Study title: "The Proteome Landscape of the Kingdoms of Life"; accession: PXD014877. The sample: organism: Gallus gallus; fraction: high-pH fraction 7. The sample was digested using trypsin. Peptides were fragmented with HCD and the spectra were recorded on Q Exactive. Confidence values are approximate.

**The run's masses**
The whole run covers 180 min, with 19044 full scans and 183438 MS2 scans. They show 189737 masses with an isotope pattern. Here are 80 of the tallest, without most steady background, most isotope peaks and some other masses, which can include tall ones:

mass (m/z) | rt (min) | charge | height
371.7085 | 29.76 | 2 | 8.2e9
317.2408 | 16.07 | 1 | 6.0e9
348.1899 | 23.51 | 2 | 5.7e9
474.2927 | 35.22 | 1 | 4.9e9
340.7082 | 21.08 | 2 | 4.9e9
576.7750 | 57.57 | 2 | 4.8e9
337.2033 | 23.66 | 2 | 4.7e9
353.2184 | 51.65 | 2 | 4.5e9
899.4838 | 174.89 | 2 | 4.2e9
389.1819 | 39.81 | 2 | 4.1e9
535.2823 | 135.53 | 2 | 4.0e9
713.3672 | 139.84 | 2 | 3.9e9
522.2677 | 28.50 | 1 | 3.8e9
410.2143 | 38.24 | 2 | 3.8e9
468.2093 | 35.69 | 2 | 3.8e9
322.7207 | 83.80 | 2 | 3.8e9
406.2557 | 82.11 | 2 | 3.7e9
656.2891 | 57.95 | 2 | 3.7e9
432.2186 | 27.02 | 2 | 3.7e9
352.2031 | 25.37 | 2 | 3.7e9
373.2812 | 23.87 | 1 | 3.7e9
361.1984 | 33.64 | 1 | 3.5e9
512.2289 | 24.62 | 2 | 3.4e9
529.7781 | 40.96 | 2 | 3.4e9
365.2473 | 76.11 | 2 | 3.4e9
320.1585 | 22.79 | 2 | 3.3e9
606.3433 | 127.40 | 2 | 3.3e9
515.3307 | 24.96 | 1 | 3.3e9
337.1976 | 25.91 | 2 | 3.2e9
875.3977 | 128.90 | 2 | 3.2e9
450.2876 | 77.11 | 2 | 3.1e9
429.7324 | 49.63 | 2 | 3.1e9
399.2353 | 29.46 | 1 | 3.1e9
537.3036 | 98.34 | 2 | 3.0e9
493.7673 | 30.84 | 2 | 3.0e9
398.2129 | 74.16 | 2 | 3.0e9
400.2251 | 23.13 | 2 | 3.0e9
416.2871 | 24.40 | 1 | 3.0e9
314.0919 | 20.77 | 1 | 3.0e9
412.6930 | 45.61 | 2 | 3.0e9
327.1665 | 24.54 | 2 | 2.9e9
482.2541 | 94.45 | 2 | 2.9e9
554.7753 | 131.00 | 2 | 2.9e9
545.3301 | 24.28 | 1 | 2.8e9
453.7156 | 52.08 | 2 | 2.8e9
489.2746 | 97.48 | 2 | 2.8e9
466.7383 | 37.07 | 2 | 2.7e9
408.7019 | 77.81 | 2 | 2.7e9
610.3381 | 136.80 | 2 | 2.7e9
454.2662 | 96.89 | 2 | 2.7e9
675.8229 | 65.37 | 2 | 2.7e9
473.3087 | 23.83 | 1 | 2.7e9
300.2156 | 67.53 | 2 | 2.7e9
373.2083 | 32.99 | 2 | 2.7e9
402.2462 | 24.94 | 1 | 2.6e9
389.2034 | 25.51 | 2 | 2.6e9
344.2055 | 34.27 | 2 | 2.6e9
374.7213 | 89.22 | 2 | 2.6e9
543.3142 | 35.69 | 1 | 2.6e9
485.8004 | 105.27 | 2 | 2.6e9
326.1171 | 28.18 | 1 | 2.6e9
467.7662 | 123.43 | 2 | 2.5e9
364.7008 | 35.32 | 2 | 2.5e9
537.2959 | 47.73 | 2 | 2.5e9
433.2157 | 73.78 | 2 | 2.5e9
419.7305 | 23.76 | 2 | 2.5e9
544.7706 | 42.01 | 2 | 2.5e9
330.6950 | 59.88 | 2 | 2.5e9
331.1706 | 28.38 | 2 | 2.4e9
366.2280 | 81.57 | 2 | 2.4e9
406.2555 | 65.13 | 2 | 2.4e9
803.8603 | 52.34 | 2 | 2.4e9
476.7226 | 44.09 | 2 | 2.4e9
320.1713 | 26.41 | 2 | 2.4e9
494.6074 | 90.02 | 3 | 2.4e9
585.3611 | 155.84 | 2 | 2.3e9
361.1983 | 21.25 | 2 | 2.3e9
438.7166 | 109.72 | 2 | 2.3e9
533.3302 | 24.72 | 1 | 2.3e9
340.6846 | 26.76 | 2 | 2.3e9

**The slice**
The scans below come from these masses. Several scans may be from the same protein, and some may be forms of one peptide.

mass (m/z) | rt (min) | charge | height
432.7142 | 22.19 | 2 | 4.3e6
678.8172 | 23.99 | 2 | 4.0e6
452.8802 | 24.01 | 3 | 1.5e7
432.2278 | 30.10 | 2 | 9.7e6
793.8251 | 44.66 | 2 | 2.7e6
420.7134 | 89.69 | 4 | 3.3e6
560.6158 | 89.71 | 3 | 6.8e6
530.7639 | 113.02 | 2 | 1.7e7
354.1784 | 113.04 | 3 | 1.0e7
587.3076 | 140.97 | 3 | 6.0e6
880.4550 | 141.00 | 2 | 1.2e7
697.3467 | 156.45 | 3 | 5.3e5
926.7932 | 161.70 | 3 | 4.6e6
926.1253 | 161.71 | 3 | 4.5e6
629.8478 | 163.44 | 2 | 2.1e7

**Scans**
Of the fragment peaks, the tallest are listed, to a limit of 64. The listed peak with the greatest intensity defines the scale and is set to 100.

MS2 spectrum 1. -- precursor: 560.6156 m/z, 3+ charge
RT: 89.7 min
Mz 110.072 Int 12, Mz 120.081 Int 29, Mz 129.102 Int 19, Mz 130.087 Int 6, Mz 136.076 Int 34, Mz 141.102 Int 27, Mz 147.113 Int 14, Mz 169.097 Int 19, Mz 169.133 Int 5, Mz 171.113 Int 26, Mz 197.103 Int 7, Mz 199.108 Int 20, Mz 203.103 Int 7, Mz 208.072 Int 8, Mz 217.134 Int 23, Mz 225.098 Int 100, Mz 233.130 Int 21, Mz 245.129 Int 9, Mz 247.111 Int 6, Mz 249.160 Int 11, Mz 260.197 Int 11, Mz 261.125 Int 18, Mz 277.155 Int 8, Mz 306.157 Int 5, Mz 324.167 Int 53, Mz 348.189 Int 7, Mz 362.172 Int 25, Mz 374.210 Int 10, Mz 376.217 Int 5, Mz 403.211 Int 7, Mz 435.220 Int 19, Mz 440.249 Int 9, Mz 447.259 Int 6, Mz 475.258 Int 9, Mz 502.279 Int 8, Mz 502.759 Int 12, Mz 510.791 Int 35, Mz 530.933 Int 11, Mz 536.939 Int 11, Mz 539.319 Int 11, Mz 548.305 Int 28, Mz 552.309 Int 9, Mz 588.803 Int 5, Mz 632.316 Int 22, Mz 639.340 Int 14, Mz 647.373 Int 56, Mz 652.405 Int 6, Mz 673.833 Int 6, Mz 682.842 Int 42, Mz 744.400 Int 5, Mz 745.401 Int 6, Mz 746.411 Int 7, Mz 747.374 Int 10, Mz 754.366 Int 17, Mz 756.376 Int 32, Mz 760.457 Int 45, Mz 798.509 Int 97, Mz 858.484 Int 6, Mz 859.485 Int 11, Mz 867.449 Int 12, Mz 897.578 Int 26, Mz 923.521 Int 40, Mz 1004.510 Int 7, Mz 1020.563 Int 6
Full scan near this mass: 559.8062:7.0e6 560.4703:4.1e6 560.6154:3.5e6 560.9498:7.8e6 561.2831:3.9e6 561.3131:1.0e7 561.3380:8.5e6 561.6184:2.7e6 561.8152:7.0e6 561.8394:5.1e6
Putative IDs:
- APFTSATHLDHVRPM: almost certain, 99%
Peaks accounted for:
ion	m/z
y12^2	682.842
y13^2	756.376
immonium F	120.081
a2	141.102
y11^2	632.316
b2	169.097
y6	754.366
y5	639.340
immonium H	110.072
y8^2	502.759
y7	867.449
y14^3	536.939
y13-H2O^2	747.374
y4	502.279
y8	1004.510
y3	403.211
y2	247.111
y12-H2O^2	673.833
y10^2	588.803

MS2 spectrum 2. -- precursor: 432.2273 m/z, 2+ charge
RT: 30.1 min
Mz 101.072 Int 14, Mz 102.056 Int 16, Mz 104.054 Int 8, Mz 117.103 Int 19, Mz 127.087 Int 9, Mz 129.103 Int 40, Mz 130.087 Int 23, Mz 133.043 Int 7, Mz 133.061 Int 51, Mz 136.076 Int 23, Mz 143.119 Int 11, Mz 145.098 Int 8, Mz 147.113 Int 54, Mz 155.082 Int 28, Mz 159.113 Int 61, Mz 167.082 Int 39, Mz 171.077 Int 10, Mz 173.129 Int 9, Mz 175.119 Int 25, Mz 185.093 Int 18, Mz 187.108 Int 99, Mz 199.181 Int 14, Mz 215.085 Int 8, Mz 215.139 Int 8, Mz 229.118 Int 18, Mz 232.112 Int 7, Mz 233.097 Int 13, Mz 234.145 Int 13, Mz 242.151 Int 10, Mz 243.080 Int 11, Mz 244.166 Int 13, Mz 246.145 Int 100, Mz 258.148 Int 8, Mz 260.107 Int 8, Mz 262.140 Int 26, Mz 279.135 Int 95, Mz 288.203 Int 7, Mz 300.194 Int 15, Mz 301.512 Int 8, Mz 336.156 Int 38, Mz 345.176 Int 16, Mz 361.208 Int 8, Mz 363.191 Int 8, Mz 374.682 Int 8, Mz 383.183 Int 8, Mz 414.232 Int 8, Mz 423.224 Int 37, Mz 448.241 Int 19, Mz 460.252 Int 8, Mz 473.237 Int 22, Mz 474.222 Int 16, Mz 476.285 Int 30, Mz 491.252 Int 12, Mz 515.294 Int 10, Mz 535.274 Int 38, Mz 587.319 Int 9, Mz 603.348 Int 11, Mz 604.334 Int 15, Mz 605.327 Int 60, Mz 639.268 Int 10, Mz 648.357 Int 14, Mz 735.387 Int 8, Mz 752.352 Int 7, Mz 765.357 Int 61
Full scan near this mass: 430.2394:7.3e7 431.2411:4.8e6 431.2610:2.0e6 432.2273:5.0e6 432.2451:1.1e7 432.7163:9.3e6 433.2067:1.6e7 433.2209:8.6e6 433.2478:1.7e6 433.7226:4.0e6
Putative IDs:
- QSLSSVDK: almost certain, 98%
Peaks accounted for:
ion	m/z
y1	147.113
y1-H2O	129.103
y5	535.274
prec-H2O^2	423.224
y2	262.140
y1-NH3	130.087
y4	448.241
y6	648.357
a1	101.072
y7	735.387
y3	361.208

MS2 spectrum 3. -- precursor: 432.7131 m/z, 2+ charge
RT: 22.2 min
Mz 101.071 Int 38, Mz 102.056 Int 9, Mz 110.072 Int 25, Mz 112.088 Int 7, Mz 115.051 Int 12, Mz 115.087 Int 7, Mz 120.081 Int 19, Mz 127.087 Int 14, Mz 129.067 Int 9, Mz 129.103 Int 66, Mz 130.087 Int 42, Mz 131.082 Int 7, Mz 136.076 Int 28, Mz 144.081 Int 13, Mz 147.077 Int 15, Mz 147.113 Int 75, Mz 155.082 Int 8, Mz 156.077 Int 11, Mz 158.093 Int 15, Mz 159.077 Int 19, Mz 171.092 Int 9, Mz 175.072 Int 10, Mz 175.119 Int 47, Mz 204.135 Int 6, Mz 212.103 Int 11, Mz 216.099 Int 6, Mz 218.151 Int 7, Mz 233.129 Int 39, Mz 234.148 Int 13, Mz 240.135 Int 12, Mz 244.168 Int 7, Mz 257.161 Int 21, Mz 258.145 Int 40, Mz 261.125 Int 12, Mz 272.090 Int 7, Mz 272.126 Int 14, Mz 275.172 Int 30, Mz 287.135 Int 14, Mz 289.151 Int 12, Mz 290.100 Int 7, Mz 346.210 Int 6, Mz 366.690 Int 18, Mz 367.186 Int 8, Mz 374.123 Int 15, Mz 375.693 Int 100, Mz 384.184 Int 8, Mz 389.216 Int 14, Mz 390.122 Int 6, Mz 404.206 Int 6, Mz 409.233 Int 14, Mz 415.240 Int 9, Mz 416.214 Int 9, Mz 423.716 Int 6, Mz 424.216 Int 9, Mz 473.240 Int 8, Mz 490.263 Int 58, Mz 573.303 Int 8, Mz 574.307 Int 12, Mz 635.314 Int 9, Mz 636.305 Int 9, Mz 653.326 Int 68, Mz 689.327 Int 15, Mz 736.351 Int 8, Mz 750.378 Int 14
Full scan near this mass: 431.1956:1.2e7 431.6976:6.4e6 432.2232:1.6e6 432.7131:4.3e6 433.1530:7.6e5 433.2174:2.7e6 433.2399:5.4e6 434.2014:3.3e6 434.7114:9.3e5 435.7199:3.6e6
Putative IDs:
- GGPYTNQK: almost certain, 98%
Peaks accounted for:
ion	m/z
y6^2	375.693
y1	147.113
y5	653.326
y1-H2O	129.103
y4	490.263
y1-NH3	130.087
y2-NH3	258.145
internal PY-CO	233.129
immonium Q	101.071
y2	275.172
immonium Y	136.076
y2-H2O	257.161
y6-H2O^2	366.690
y3	389.216
internal GP-CO	127.087
y6	750.378
b2	115.051
internal PY	261.125
b3	212.103
y5-H2O	635.314
y5-NH3	636.305
internal GP	155.082
y4-NH3	473.240
y7^2	404.206
internal TN	216.099

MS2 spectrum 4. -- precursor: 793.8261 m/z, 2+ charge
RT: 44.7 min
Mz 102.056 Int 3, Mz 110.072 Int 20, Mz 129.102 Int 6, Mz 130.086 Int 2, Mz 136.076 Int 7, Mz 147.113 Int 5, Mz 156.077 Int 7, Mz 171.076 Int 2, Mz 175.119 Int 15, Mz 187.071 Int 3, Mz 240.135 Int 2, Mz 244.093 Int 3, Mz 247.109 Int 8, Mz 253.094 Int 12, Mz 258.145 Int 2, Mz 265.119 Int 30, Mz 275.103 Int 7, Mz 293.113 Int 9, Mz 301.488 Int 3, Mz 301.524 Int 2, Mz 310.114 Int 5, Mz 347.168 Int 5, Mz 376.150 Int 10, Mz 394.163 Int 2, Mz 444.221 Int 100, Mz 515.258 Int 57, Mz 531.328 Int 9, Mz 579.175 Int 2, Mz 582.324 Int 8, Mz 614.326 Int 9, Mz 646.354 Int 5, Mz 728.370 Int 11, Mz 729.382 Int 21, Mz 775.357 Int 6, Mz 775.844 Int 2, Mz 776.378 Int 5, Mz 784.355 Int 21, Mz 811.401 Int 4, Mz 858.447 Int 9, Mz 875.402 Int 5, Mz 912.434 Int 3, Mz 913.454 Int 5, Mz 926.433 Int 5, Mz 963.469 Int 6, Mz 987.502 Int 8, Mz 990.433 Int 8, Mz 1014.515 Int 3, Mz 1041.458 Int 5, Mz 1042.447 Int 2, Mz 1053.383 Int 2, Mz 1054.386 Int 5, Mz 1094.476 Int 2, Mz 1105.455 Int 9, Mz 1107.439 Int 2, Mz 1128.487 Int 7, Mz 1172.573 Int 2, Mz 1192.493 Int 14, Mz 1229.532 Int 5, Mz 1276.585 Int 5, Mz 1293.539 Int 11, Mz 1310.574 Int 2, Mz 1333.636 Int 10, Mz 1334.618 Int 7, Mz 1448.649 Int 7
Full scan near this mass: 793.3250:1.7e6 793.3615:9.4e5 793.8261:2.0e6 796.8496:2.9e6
Putative IDs:
- EYTSDDM(+15.99)NVAPGDR via the M+1 peak: almost certain, 99%
Peaks accounted for:
ion	m/z
y4	444.221
y5	515.258
a2	265.119
y1	175.119
y11	1192.493
y7	728.370
y12	1293.539
b3-H2O	376.150
b2	293.113
y6	614.326
y10	1105.455
y9	990.433
immonium Y	136.076
y11-CH4SO	1128.487
b2-H2O	275.103
y10-CH4SO	1041.458
y8	875.402
y3	347.168
y9-CH4SO	926.433
b9-H2O 13C	1054.386
a1	102.056
b9-H2O	1053.383
b3	394.163

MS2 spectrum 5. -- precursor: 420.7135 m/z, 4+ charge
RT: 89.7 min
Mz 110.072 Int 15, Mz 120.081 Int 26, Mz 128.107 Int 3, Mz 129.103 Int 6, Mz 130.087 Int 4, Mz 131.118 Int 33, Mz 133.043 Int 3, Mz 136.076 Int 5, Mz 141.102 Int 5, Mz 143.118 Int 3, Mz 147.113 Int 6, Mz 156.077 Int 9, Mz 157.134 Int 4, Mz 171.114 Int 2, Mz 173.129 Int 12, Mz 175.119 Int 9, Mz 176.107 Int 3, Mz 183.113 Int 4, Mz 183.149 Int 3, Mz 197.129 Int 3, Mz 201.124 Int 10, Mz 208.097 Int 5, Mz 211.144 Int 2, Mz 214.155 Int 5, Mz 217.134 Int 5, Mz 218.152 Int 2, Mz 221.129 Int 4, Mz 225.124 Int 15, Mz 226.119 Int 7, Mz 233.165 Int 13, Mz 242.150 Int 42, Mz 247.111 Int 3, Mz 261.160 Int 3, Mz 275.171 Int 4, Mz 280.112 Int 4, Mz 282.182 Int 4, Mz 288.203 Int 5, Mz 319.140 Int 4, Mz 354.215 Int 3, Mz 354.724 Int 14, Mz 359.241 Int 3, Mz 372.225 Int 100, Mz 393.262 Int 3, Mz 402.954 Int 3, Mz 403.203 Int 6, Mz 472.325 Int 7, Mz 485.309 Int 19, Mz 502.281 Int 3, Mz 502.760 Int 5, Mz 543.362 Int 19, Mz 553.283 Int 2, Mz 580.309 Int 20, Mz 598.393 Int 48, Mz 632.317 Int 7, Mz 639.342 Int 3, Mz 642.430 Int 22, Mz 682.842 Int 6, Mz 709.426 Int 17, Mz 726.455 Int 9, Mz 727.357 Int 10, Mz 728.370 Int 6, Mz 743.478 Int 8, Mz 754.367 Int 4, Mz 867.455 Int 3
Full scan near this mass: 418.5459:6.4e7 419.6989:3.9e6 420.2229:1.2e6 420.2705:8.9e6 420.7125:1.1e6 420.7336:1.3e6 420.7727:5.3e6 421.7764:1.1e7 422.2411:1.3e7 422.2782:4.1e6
The same neutral mass as scan 1, at another charge and at about the same time. The peaks in common include that scan's y2, y4, y5, y6, y7, y8^2, y11^2 and y12^2.
Putative IDs:
- APFTSATHLDHVRPM: highly likely, 90%
Peaks accounted for:
ion	m/z
immonium F	120.081
immonium H	110.072
y11^2	632.317
y12^2	682.842
y8^2	502.760
a2	141.102
y6	754.367
y4	502.281
y14^4	402.954
y7	867.455
y5	639.342
y2	247.111
y9^2	553.283

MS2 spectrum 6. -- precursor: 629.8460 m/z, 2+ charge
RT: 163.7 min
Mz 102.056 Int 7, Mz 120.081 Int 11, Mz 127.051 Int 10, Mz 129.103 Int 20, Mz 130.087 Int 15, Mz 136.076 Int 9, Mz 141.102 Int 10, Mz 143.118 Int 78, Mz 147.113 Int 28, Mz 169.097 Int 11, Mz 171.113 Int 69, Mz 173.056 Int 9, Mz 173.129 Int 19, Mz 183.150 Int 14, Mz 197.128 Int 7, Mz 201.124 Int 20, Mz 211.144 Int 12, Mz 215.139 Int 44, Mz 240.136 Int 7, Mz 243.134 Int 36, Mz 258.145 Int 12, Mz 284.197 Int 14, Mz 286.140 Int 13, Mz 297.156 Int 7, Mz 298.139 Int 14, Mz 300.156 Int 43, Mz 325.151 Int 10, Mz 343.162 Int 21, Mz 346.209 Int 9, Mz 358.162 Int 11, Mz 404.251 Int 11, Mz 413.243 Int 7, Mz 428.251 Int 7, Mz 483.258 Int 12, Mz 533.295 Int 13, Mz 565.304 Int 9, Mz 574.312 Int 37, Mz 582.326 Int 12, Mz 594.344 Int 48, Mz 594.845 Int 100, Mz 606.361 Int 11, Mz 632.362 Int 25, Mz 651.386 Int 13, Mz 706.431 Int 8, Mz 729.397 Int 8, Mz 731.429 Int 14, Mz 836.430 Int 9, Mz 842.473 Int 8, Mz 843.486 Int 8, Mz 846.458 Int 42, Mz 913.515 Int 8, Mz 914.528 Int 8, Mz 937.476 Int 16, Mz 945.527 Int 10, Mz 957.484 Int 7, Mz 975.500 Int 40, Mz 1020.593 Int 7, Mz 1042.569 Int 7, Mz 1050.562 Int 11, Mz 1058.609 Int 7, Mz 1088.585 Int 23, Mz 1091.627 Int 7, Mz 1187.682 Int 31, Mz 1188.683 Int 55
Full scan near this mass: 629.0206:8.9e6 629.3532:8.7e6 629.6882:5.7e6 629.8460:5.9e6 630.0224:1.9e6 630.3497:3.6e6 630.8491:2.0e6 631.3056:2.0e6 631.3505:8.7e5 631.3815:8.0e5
Putative IDs:
- GILEDVVESAVK: almost certain, 99%
Peaks accounted for:
ion	m/z
a2	143.118
b2	171.113
y8	846.458
y9	975.500
y1	147.113
y6	632.362
y10	1088.585
y1-H2O	129.103
y1-NH3	130.087
b3	284.197
y7	731.429
y5	533.295
internal SAV	258.145
internal LED	358.162
y4	404.251
internal SAV-H2O	240.136
immonium E	102.056
b4	413.243
y9-H2O	957.484

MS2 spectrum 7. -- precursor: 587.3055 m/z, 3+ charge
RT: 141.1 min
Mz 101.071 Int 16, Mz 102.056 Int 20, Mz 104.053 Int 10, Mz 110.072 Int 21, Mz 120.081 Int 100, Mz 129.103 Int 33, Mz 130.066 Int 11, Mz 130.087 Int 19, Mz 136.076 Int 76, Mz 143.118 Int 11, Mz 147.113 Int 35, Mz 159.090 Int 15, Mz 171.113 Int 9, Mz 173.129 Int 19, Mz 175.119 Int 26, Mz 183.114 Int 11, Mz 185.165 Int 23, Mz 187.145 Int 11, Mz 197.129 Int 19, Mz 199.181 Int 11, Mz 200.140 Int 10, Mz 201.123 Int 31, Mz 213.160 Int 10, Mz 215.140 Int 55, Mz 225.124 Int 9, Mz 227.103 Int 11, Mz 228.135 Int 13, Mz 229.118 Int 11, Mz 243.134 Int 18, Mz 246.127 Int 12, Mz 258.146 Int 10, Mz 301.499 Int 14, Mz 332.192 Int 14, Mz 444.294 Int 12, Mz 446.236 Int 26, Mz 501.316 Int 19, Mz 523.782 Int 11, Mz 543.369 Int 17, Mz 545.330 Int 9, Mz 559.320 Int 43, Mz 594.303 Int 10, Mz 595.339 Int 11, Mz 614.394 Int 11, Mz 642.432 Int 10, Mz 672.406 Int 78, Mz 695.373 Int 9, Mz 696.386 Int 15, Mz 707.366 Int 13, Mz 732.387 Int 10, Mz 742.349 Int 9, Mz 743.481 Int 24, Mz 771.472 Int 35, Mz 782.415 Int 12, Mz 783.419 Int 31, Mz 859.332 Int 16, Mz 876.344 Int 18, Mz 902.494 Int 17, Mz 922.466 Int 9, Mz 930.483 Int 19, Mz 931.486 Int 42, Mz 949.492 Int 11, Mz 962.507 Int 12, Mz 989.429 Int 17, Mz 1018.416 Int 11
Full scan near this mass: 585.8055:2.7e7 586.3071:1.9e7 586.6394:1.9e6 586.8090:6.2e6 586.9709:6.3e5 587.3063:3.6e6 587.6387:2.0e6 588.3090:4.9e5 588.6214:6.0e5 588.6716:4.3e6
Putative IDs:
- SGTNC(+57.02)LENLVILNGQK: highly likely, 90%
Peaks accounted for:
ion	m/z
y6	672.406
y5	559.320
y7	771.472
y1	147.113
y1-H2O	129.103
y4	446.236
immonium E	102.056
y1-NH3	130.087
b8	876.344
b9	989.429
immonium Q	101.071
b8-NH3	859.332
y3	332.192
y2-NH3	258.146

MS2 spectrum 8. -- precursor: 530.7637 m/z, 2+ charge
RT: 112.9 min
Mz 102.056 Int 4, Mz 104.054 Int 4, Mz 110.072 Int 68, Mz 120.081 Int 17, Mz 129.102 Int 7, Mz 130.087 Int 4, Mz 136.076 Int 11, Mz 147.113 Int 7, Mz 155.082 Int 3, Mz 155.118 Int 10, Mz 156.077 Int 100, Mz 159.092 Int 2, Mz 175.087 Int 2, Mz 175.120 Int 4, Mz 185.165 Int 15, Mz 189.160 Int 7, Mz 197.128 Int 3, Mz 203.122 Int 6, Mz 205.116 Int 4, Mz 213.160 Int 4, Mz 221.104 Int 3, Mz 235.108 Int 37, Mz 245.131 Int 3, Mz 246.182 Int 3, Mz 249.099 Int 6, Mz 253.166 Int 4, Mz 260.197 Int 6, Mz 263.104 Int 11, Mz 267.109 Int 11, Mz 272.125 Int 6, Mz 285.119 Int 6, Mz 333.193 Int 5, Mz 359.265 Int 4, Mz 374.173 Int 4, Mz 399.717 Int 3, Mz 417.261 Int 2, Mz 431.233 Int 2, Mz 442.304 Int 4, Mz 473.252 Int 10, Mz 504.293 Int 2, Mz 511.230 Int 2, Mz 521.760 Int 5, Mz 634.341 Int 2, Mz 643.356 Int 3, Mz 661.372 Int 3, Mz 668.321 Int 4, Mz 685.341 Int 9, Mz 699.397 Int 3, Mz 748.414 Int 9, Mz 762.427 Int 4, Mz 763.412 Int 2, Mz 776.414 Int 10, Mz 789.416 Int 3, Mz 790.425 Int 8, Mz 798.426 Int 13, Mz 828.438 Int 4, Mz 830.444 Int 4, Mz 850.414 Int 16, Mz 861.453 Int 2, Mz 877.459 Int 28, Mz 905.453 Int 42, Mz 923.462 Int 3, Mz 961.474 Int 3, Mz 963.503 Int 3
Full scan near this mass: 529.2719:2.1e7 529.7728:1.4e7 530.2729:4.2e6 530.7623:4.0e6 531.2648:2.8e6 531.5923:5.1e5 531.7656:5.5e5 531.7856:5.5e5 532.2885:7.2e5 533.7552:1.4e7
Putative IDs:
- DFLRPFEH: almost certain, 98%
Peaks accounted for:
ion	m/z
y1	156.077
immonium H	110.072
b7	905.453
a2	235.108
a7	877.459
immonium F	120.081
y6	798.426
y2-H2O	267.109
b2	263.104
y7^2	473.252
b6	776.414
a6	748.414
y5	685.341
y2	285.119
prec-H2O^2	521.760
internal PFE	374.173
y5-NH3	668.321
immonium E	102.056
y6^2	399.717
internal PF	245.131
internal FLR	417.261
y4-H2O	511.230

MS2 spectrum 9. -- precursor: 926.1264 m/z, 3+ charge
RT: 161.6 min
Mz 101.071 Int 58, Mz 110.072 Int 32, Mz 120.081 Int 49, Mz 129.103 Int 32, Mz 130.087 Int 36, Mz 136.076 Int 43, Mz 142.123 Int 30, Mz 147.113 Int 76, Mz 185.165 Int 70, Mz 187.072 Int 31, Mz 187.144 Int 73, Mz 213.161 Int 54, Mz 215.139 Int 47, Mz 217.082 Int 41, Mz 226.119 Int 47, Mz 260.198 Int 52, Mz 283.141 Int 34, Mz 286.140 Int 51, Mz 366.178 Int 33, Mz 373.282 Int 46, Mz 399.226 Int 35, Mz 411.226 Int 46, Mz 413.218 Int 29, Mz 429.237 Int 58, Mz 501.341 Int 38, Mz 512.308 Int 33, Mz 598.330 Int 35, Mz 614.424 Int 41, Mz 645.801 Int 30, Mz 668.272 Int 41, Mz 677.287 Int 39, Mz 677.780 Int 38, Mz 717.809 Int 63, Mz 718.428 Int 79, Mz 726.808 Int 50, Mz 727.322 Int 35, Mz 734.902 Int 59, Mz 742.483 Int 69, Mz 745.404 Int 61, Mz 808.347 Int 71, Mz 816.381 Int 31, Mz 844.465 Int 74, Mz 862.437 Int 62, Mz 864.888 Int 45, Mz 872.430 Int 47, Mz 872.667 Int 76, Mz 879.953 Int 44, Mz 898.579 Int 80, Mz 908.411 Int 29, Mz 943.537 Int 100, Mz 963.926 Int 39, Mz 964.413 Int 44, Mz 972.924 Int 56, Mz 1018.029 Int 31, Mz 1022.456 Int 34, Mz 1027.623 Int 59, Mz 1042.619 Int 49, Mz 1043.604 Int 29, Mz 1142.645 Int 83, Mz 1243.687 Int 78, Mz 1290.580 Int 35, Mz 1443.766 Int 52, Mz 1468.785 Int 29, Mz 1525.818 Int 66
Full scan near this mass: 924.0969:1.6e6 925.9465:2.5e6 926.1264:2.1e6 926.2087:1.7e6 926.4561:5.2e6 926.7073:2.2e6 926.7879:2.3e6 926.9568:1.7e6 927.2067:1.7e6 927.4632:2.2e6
Putative IDs:
- IVDTIC(+57.02)NC(+57.02)FQGPQTDEGVQLQIIK: more likely than not, 80%
- IVETVC(+57.02)NC(+57.02)FQGPQTDEGVQLQIIK: less likely, 15%
Peaks accounted for, assuming the first:
ion	m/z
y10	1142.645
y8	898.579
y11	1243.687
y1	147.113
y3^2	187.144
a2	185.165
y6	742.483
y14	1525.818
y13^2	734.902
y9	1027.623
b4	429.237
immonium Q	101.071
b2	213.161
y2	260.198
internal EGV	286.140
immonium F	120.081
y3	373.282
b4-H2O	411.226
y5	614.424
y4	501.341
y1-NH3	130.087
b11-H2O	1290.580
internal QGP	283.141
y1-H2O	129.103
b7	816.381
y13	1468.785

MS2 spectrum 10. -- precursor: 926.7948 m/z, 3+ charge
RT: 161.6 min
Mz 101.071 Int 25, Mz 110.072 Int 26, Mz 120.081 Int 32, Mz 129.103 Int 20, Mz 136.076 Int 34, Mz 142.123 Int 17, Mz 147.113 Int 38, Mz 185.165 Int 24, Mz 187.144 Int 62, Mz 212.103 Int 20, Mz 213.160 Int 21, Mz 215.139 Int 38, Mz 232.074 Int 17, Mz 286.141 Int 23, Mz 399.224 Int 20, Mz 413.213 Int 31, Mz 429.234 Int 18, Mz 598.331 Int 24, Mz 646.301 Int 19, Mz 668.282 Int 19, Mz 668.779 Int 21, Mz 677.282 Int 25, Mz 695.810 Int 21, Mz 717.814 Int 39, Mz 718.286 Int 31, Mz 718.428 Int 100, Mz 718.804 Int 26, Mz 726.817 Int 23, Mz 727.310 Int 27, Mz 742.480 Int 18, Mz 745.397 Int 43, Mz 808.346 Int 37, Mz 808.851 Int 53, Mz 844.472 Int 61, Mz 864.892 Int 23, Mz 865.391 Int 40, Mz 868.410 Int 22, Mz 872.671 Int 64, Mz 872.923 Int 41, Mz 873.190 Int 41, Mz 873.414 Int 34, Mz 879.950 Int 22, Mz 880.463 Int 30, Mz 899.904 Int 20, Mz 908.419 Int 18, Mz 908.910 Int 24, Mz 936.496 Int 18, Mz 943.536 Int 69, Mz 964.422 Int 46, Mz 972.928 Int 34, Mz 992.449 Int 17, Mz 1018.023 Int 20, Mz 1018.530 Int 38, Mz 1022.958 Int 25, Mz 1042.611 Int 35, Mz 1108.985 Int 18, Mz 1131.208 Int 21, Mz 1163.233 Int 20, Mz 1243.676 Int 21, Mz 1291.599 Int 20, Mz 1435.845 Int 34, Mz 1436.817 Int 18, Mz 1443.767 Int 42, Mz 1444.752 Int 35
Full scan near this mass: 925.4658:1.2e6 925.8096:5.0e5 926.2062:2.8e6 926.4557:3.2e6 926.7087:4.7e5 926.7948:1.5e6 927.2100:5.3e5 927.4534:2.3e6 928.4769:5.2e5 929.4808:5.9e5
Putative IDs:
- IVDTIC(+57.02)NC(+57.02)FQGPQTDEGVQLQIIK via the M+2 peak: about even, 50%
- other: about even, 50%
Peaks accounted for:
ion	m/z
y3^2	187.144
y1	147.113
immonium F	120.081
immonium Q	101.071
a2	185.165
b2	213.160
y11	1243.676
y1-H2O	129.103
b4	429.234
y6	742.480

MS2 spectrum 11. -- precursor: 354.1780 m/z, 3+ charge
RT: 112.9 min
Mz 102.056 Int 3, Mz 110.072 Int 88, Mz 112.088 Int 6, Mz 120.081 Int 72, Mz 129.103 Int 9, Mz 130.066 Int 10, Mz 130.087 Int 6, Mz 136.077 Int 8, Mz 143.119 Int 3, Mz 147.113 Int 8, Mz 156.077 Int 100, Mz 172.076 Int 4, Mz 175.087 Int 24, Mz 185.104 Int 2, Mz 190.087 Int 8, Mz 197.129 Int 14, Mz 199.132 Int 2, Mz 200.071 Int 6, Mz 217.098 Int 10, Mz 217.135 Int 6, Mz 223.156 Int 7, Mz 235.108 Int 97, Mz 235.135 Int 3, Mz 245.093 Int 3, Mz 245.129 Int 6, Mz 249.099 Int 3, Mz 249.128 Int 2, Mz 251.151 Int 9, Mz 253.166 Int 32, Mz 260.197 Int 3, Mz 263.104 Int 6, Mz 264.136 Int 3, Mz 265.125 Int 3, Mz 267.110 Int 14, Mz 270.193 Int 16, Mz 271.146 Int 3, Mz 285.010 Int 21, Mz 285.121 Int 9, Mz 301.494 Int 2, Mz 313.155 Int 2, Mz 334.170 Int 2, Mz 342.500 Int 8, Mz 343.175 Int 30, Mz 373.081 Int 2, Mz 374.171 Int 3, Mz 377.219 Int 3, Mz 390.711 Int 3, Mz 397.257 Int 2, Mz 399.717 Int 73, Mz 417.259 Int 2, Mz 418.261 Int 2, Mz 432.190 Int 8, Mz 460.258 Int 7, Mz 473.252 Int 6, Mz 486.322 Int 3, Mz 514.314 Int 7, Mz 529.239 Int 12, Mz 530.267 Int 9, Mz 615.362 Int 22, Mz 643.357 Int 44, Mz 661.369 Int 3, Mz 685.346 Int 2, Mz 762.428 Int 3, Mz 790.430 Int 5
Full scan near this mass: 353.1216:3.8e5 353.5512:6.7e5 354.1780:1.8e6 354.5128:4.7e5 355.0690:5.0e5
The same neutral mass as scan 8, in a different charge state and at about the same time. Shared peaks include that scan's b2, y1, y2, y5, y6^2 and y7^2.
Putative IDs:
- DFLRPFEH: almost certain, 99%
Peaks accounted for:
ion	m/z
y1	156.077
a2	235.108
immonium H	110.072
y6^2	399.717
immonium F	120.081
y5^2	343.175
internal LR	270.193
y2-H2O	267.110
y4	529.239
y2	285.121
y3	432.190
internal FLRP	514.314
immonium R-NH3	112.088
internal PF	245.129
y7^2	473.252
internal PF-CO	217.135
b2	263.104
y6-H2O^2	390.711
internal PFE	374.171
b2-H2O	245.093
immonium E	102.056
y4^2	265.125
y5-H2O^2	334.170
y5	685.346
internal FLR	417.259

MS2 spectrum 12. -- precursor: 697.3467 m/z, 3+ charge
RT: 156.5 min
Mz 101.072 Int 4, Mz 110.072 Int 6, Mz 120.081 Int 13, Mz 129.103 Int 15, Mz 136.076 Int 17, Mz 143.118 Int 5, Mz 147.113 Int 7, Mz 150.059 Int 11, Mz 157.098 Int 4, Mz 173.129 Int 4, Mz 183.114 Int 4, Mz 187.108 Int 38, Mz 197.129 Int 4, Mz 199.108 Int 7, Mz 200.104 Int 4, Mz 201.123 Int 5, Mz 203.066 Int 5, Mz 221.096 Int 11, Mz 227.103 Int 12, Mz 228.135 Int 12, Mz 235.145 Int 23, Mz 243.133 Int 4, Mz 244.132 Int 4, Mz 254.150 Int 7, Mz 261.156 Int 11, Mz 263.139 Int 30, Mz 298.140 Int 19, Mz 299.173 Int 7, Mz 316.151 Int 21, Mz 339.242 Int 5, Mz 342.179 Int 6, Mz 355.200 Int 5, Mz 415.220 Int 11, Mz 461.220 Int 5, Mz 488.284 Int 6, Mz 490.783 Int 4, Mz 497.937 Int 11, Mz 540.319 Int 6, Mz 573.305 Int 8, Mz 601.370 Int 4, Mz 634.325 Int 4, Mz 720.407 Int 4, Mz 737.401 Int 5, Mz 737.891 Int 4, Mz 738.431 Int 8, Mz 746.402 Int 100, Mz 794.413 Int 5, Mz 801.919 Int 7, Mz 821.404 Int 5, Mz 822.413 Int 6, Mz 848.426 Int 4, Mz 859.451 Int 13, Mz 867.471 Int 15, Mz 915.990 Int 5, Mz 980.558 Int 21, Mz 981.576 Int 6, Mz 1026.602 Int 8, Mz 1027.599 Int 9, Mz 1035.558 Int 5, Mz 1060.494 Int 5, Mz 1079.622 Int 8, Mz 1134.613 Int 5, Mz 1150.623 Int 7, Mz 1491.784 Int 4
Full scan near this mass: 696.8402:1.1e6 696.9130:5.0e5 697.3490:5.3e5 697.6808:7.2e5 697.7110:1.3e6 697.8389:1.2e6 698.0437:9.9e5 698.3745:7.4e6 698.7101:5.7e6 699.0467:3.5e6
Putative IDs: no reliable match

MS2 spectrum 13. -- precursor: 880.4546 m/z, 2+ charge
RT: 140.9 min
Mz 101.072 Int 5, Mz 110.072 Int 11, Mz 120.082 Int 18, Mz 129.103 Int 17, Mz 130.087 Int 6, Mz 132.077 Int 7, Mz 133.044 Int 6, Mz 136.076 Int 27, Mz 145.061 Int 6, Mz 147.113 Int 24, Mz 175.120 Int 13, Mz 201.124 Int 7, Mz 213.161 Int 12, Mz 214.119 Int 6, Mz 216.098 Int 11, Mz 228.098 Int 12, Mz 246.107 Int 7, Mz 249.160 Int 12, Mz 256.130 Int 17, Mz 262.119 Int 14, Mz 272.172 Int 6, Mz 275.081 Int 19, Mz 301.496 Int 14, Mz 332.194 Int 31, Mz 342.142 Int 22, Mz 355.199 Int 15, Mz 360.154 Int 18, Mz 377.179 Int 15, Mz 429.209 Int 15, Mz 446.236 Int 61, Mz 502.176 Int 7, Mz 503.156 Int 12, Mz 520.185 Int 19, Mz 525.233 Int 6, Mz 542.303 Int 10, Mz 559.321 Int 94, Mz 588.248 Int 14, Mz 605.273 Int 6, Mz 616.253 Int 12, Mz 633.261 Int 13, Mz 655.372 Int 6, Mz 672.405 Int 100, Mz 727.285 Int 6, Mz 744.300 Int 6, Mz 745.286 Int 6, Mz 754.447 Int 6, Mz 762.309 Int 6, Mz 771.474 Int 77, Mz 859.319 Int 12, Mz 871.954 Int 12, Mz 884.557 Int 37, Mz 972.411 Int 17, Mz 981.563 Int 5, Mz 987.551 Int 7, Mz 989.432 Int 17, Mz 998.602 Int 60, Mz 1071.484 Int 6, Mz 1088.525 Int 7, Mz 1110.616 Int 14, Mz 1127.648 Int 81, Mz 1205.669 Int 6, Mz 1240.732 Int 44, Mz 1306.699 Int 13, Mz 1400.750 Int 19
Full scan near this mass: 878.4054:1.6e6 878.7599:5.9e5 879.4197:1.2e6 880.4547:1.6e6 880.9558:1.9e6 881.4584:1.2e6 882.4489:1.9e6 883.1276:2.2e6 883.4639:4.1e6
Same neutral mass as scan 7, at another charge and at about the same time. Recurring here: that scan's b9, y1, y3, y4, y5, y6 and y7.
Putative IDs:
- SGTNC(+57.02)LENLVILNGQK: almost certain, 99%
Peaks accounted for:
ion	m/z
y6	672.405
y5	559.321
y10	1127.648
y7	771.474
y4	446.236
y9	998.602
y11	1240.732
y8	884.557
y3	332.194
y1	147.113
b4-H2O	342.142
y12	1400.750
b5	520.185
internal NC(+57.02)	275.081
b4	360.154
b9-NH3	972.411
y1-H2O	129.103
b9	989.432
y4-NH3	429.209
y10-NH3	1110.616
b6	633.261
b8-NH3	859.319
b5-NH3	503.156
b3-H2O	228.098
internal LV	213.161
prec-NH3^2	871.954
internal TN	216.098
b5-H2O	502.176
b3	246.107
y6-NH3	655.372
immonium C(cam)	133.044
b7-H2O	744.300
b2	145.061
y1-NH3	130.087
y7-NH3	754.447
a6	605.273
b7	762.309
b7-NH3	745.286
b10-NH3	1071.484
immonium Q	101.072
y9-NH3	981.563

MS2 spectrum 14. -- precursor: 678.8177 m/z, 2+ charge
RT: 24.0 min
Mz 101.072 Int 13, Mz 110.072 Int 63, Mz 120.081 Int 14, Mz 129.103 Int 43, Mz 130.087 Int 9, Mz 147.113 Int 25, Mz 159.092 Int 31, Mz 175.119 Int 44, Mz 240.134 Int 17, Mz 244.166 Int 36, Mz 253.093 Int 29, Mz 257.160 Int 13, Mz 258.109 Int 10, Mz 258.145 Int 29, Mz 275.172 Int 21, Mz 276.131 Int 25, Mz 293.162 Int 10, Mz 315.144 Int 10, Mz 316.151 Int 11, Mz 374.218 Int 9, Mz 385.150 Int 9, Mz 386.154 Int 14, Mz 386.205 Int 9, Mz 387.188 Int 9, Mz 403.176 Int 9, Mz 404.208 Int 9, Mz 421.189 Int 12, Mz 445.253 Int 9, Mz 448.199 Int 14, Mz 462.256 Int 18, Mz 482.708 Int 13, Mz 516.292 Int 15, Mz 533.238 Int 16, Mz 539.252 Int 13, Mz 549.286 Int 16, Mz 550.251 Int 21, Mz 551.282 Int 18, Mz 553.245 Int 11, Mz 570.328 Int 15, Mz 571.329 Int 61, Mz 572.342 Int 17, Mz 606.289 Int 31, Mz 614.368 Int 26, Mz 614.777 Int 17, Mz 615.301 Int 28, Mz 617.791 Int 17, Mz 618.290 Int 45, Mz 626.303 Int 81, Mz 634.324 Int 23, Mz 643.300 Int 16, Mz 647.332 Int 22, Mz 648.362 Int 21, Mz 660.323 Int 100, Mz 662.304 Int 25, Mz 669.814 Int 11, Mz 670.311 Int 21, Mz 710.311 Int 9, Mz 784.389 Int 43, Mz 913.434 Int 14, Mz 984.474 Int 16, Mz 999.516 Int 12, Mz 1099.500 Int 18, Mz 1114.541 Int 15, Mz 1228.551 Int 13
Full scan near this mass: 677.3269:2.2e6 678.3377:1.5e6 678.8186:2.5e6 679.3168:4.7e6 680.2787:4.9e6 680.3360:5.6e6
Putative IDs:
- KEDAEHMAAAQR: almost certain, 99%
Peaks accounted for:
ion	m/z
immonium H	110.072
y1	175.119
y7	784.389
b2	258.145
y6	647.332
y10^2	550.251
prec-NH3^2	670.311
y10	1099.500
y11^2	614.777
b2-H2O	240.134
y9	984.474
y5	516.292
y8	913.434
y11	1228.551
immonium Q	101.072
prec-H2O^2	669.814
b6	710.311
y3	374.218
y4	445.253

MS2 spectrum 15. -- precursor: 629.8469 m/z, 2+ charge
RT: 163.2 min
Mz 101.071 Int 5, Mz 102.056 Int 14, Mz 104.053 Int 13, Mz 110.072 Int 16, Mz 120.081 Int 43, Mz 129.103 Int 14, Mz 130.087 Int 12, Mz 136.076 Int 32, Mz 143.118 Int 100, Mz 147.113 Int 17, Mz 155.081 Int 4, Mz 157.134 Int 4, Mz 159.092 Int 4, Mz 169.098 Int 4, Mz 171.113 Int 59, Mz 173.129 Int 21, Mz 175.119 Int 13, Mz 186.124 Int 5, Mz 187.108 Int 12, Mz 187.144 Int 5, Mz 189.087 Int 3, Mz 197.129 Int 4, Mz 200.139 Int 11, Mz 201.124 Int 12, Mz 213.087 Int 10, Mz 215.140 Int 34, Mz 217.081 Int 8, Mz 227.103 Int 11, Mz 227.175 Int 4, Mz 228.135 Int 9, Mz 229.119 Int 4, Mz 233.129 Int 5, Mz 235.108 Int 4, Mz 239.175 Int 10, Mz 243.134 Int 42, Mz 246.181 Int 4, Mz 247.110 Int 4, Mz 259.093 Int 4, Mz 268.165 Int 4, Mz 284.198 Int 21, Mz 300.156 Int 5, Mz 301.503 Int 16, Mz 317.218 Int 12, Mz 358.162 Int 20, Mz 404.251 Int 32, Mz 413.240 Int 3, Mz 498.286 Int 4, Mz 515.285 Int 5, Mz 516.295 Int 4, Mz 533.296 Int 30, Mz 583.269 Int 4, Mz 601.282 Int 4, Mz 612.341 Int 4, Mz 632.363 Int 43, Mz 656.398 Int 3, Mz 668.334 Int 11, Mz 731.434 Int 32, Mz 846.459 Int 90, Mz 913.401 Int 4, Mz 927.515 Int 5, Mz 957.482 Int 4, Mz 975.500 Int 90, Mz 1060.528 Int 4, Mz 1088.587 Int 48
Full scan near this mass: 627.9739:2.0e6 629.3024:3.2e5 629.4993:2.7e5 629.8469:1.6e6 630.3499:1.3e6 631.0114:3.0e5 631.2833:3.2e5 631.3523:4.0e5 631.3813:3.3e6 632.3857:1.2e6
The same precursor as scan 6. Shared peaks include that scan's y1, y4, y5, y6, y7, y8, y9 and y10.
Putative IDs:
- GILEDVVESAVK: almost certain, 99%
Peaks accounted for:
ion	m/z
a2	143.118
y8	846.459
y9	975.500
b2	171.113
y10	1088.587
y6	632.363
internal LE	243.134
internal LE-CO	215.140
y7	731.434
y4	404.251
y5	533.296
b3	284.198
internal LED	358.162
y1	147.113
y1-H2O	129.103
immonium E	102.056
internal VE-CO	201.124
y1-NH3	130.087
y3	317.218
internal ES	217.081
y5-H2O	515.285
internal IL	227.175
y9-H2O	957.482
y2	246.181
internal VE	229.119
internal ES-CO	189.087
b4	413.240

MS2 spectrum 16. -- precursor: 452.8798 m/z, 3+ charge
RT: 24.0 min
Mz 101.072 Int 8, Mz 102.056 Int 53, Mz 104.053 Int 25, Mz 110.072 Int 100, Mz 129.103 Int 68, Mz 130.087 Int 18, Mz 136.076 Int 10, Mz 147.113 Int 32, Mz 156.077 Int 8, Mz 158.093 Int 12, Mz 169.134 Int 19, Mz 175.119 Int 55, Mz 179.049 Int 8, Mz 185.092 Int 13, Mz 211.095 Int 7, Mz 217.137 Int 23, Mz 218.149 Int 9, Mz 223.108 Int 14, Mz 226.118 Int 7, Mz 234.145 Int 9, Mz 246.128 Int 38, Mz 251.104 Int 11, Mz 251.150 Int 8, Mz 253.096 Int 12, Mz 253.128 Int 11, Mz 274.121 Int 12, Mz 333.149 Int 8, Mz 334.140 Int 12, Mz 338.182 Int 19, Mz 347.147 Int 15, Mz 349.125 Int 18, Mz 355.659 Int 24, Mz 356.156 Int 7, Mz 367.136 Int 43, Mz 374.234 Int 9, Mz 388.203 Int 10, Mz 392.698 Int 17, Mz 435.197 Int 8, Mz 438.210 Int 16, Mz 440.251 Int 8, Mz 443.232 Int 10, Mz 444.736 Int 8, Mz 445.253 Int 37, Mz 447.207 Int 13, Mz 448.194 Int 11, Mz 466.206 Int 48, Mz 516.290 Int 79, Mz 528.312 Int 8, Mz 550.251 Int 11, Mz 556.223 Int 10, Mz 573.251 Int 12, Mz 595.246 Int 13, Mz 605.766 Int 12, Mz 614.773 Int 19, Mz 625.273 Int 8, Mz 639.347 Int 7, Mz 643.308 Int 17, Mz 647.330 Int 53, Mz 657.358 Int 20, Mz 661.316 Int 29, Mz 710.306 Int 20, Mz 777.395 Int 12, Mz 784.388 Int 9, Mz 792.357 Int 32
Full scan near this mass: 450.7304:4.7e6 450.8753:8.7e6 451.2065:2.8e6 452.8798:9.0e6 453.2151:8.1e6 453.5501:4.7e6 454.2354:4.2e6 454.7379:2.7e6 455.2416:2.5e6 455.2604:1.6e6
The same neutral mass as scan 14, at another charge and at about the same time. The peaks in common include that scan's b6, y1, y4, y5, y6, y7, y10^2 and y11^2.
Putative IDs:
- KEDAEHMAAAQR: highly likely, 90%
Peaks accounted for:
ion	m/z
immonium H	110.072
y5	516.290
y1	175.119
y6	647.330
immonium E	102.056
y4	445.253
immonium M	104.053
b6^2	355.659
b6	710.306
y11^2	614.773
y7^2	392.698
b6-NH3^2	347.147
prec-NH3^3	447.207
y1-NH3	158.093
b5	573.251
internal MAA	274.121
y11-H2O^2	605.766
y10^2	550.251
b5-NH3	556.223
y7	784.388
immonium Q	101.072

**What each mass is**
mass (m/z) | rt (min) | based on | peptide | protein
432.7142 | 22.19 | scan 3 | GGPYTNQK | ARFGEF2
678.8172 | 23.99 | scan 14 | KEDAEHMAAAQR | ARFGEF2
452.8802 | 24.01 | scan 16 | KEDAEHMAAAQR | ARFGEF2
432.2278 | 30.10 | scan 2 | QSLSSVDK | ARFGEF2
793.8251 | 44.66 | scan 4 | EYTSDDM(+15.99)NVAPGDR via the M+1 peak | ARFGEF2
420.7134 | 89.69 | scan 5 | APFTSATHLDHVRPM | ARFGEF2
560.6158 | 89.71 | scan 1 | APFTSATHLDHVRPM | ARFGEF2
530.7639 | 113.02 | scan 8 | DFLRPFEH | ARFGEF2 (or a close relative)
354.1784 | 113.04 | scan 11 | DFLRPFEH | ARFGEF2 (or a close relative)
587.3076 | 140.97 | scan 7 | SGTNC(+57.02)LENLVILNGQK | ARFGEF2
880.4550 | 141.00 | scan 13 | SGTNC(+57.02)LENLVILNGQK | ARFGEF2
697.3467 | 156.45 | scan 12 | no label | -
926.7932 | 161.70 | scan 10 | IVDTIC(+57.02)NC(+57.02)FQGPQTDEGVQLQIIK via the M+2 peak (uncertain) | ARFGEF2, if the peptide is right
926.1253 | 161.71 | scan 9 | IVDTIC(+57.02)NC(+57.02)FQGPQTDEGVQLQIIK (uncertain) | ARFGEF2, if the peptide is right
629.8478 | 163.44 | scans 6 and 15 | GILEDVVESAVK | ARFGEF2

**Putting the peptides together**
- Scans 1, 2, 3, 4, 5, 6, 7, 8, 11, 13, 14, 15 and 16: 8 peptides of ARF guanine nucleotide exchange factor 2 (ARFGEF2, A0A8V0ZYW9). These scans cover residues 292-303, 885-899, 1188-1195, 1316-1329, 1452-1467, 1516-1523, 1543-1550 and 1581-1592 of its 1791 residues. 1 of the peptides could also come from a close relative. Scans 9 and 10 may belong here too.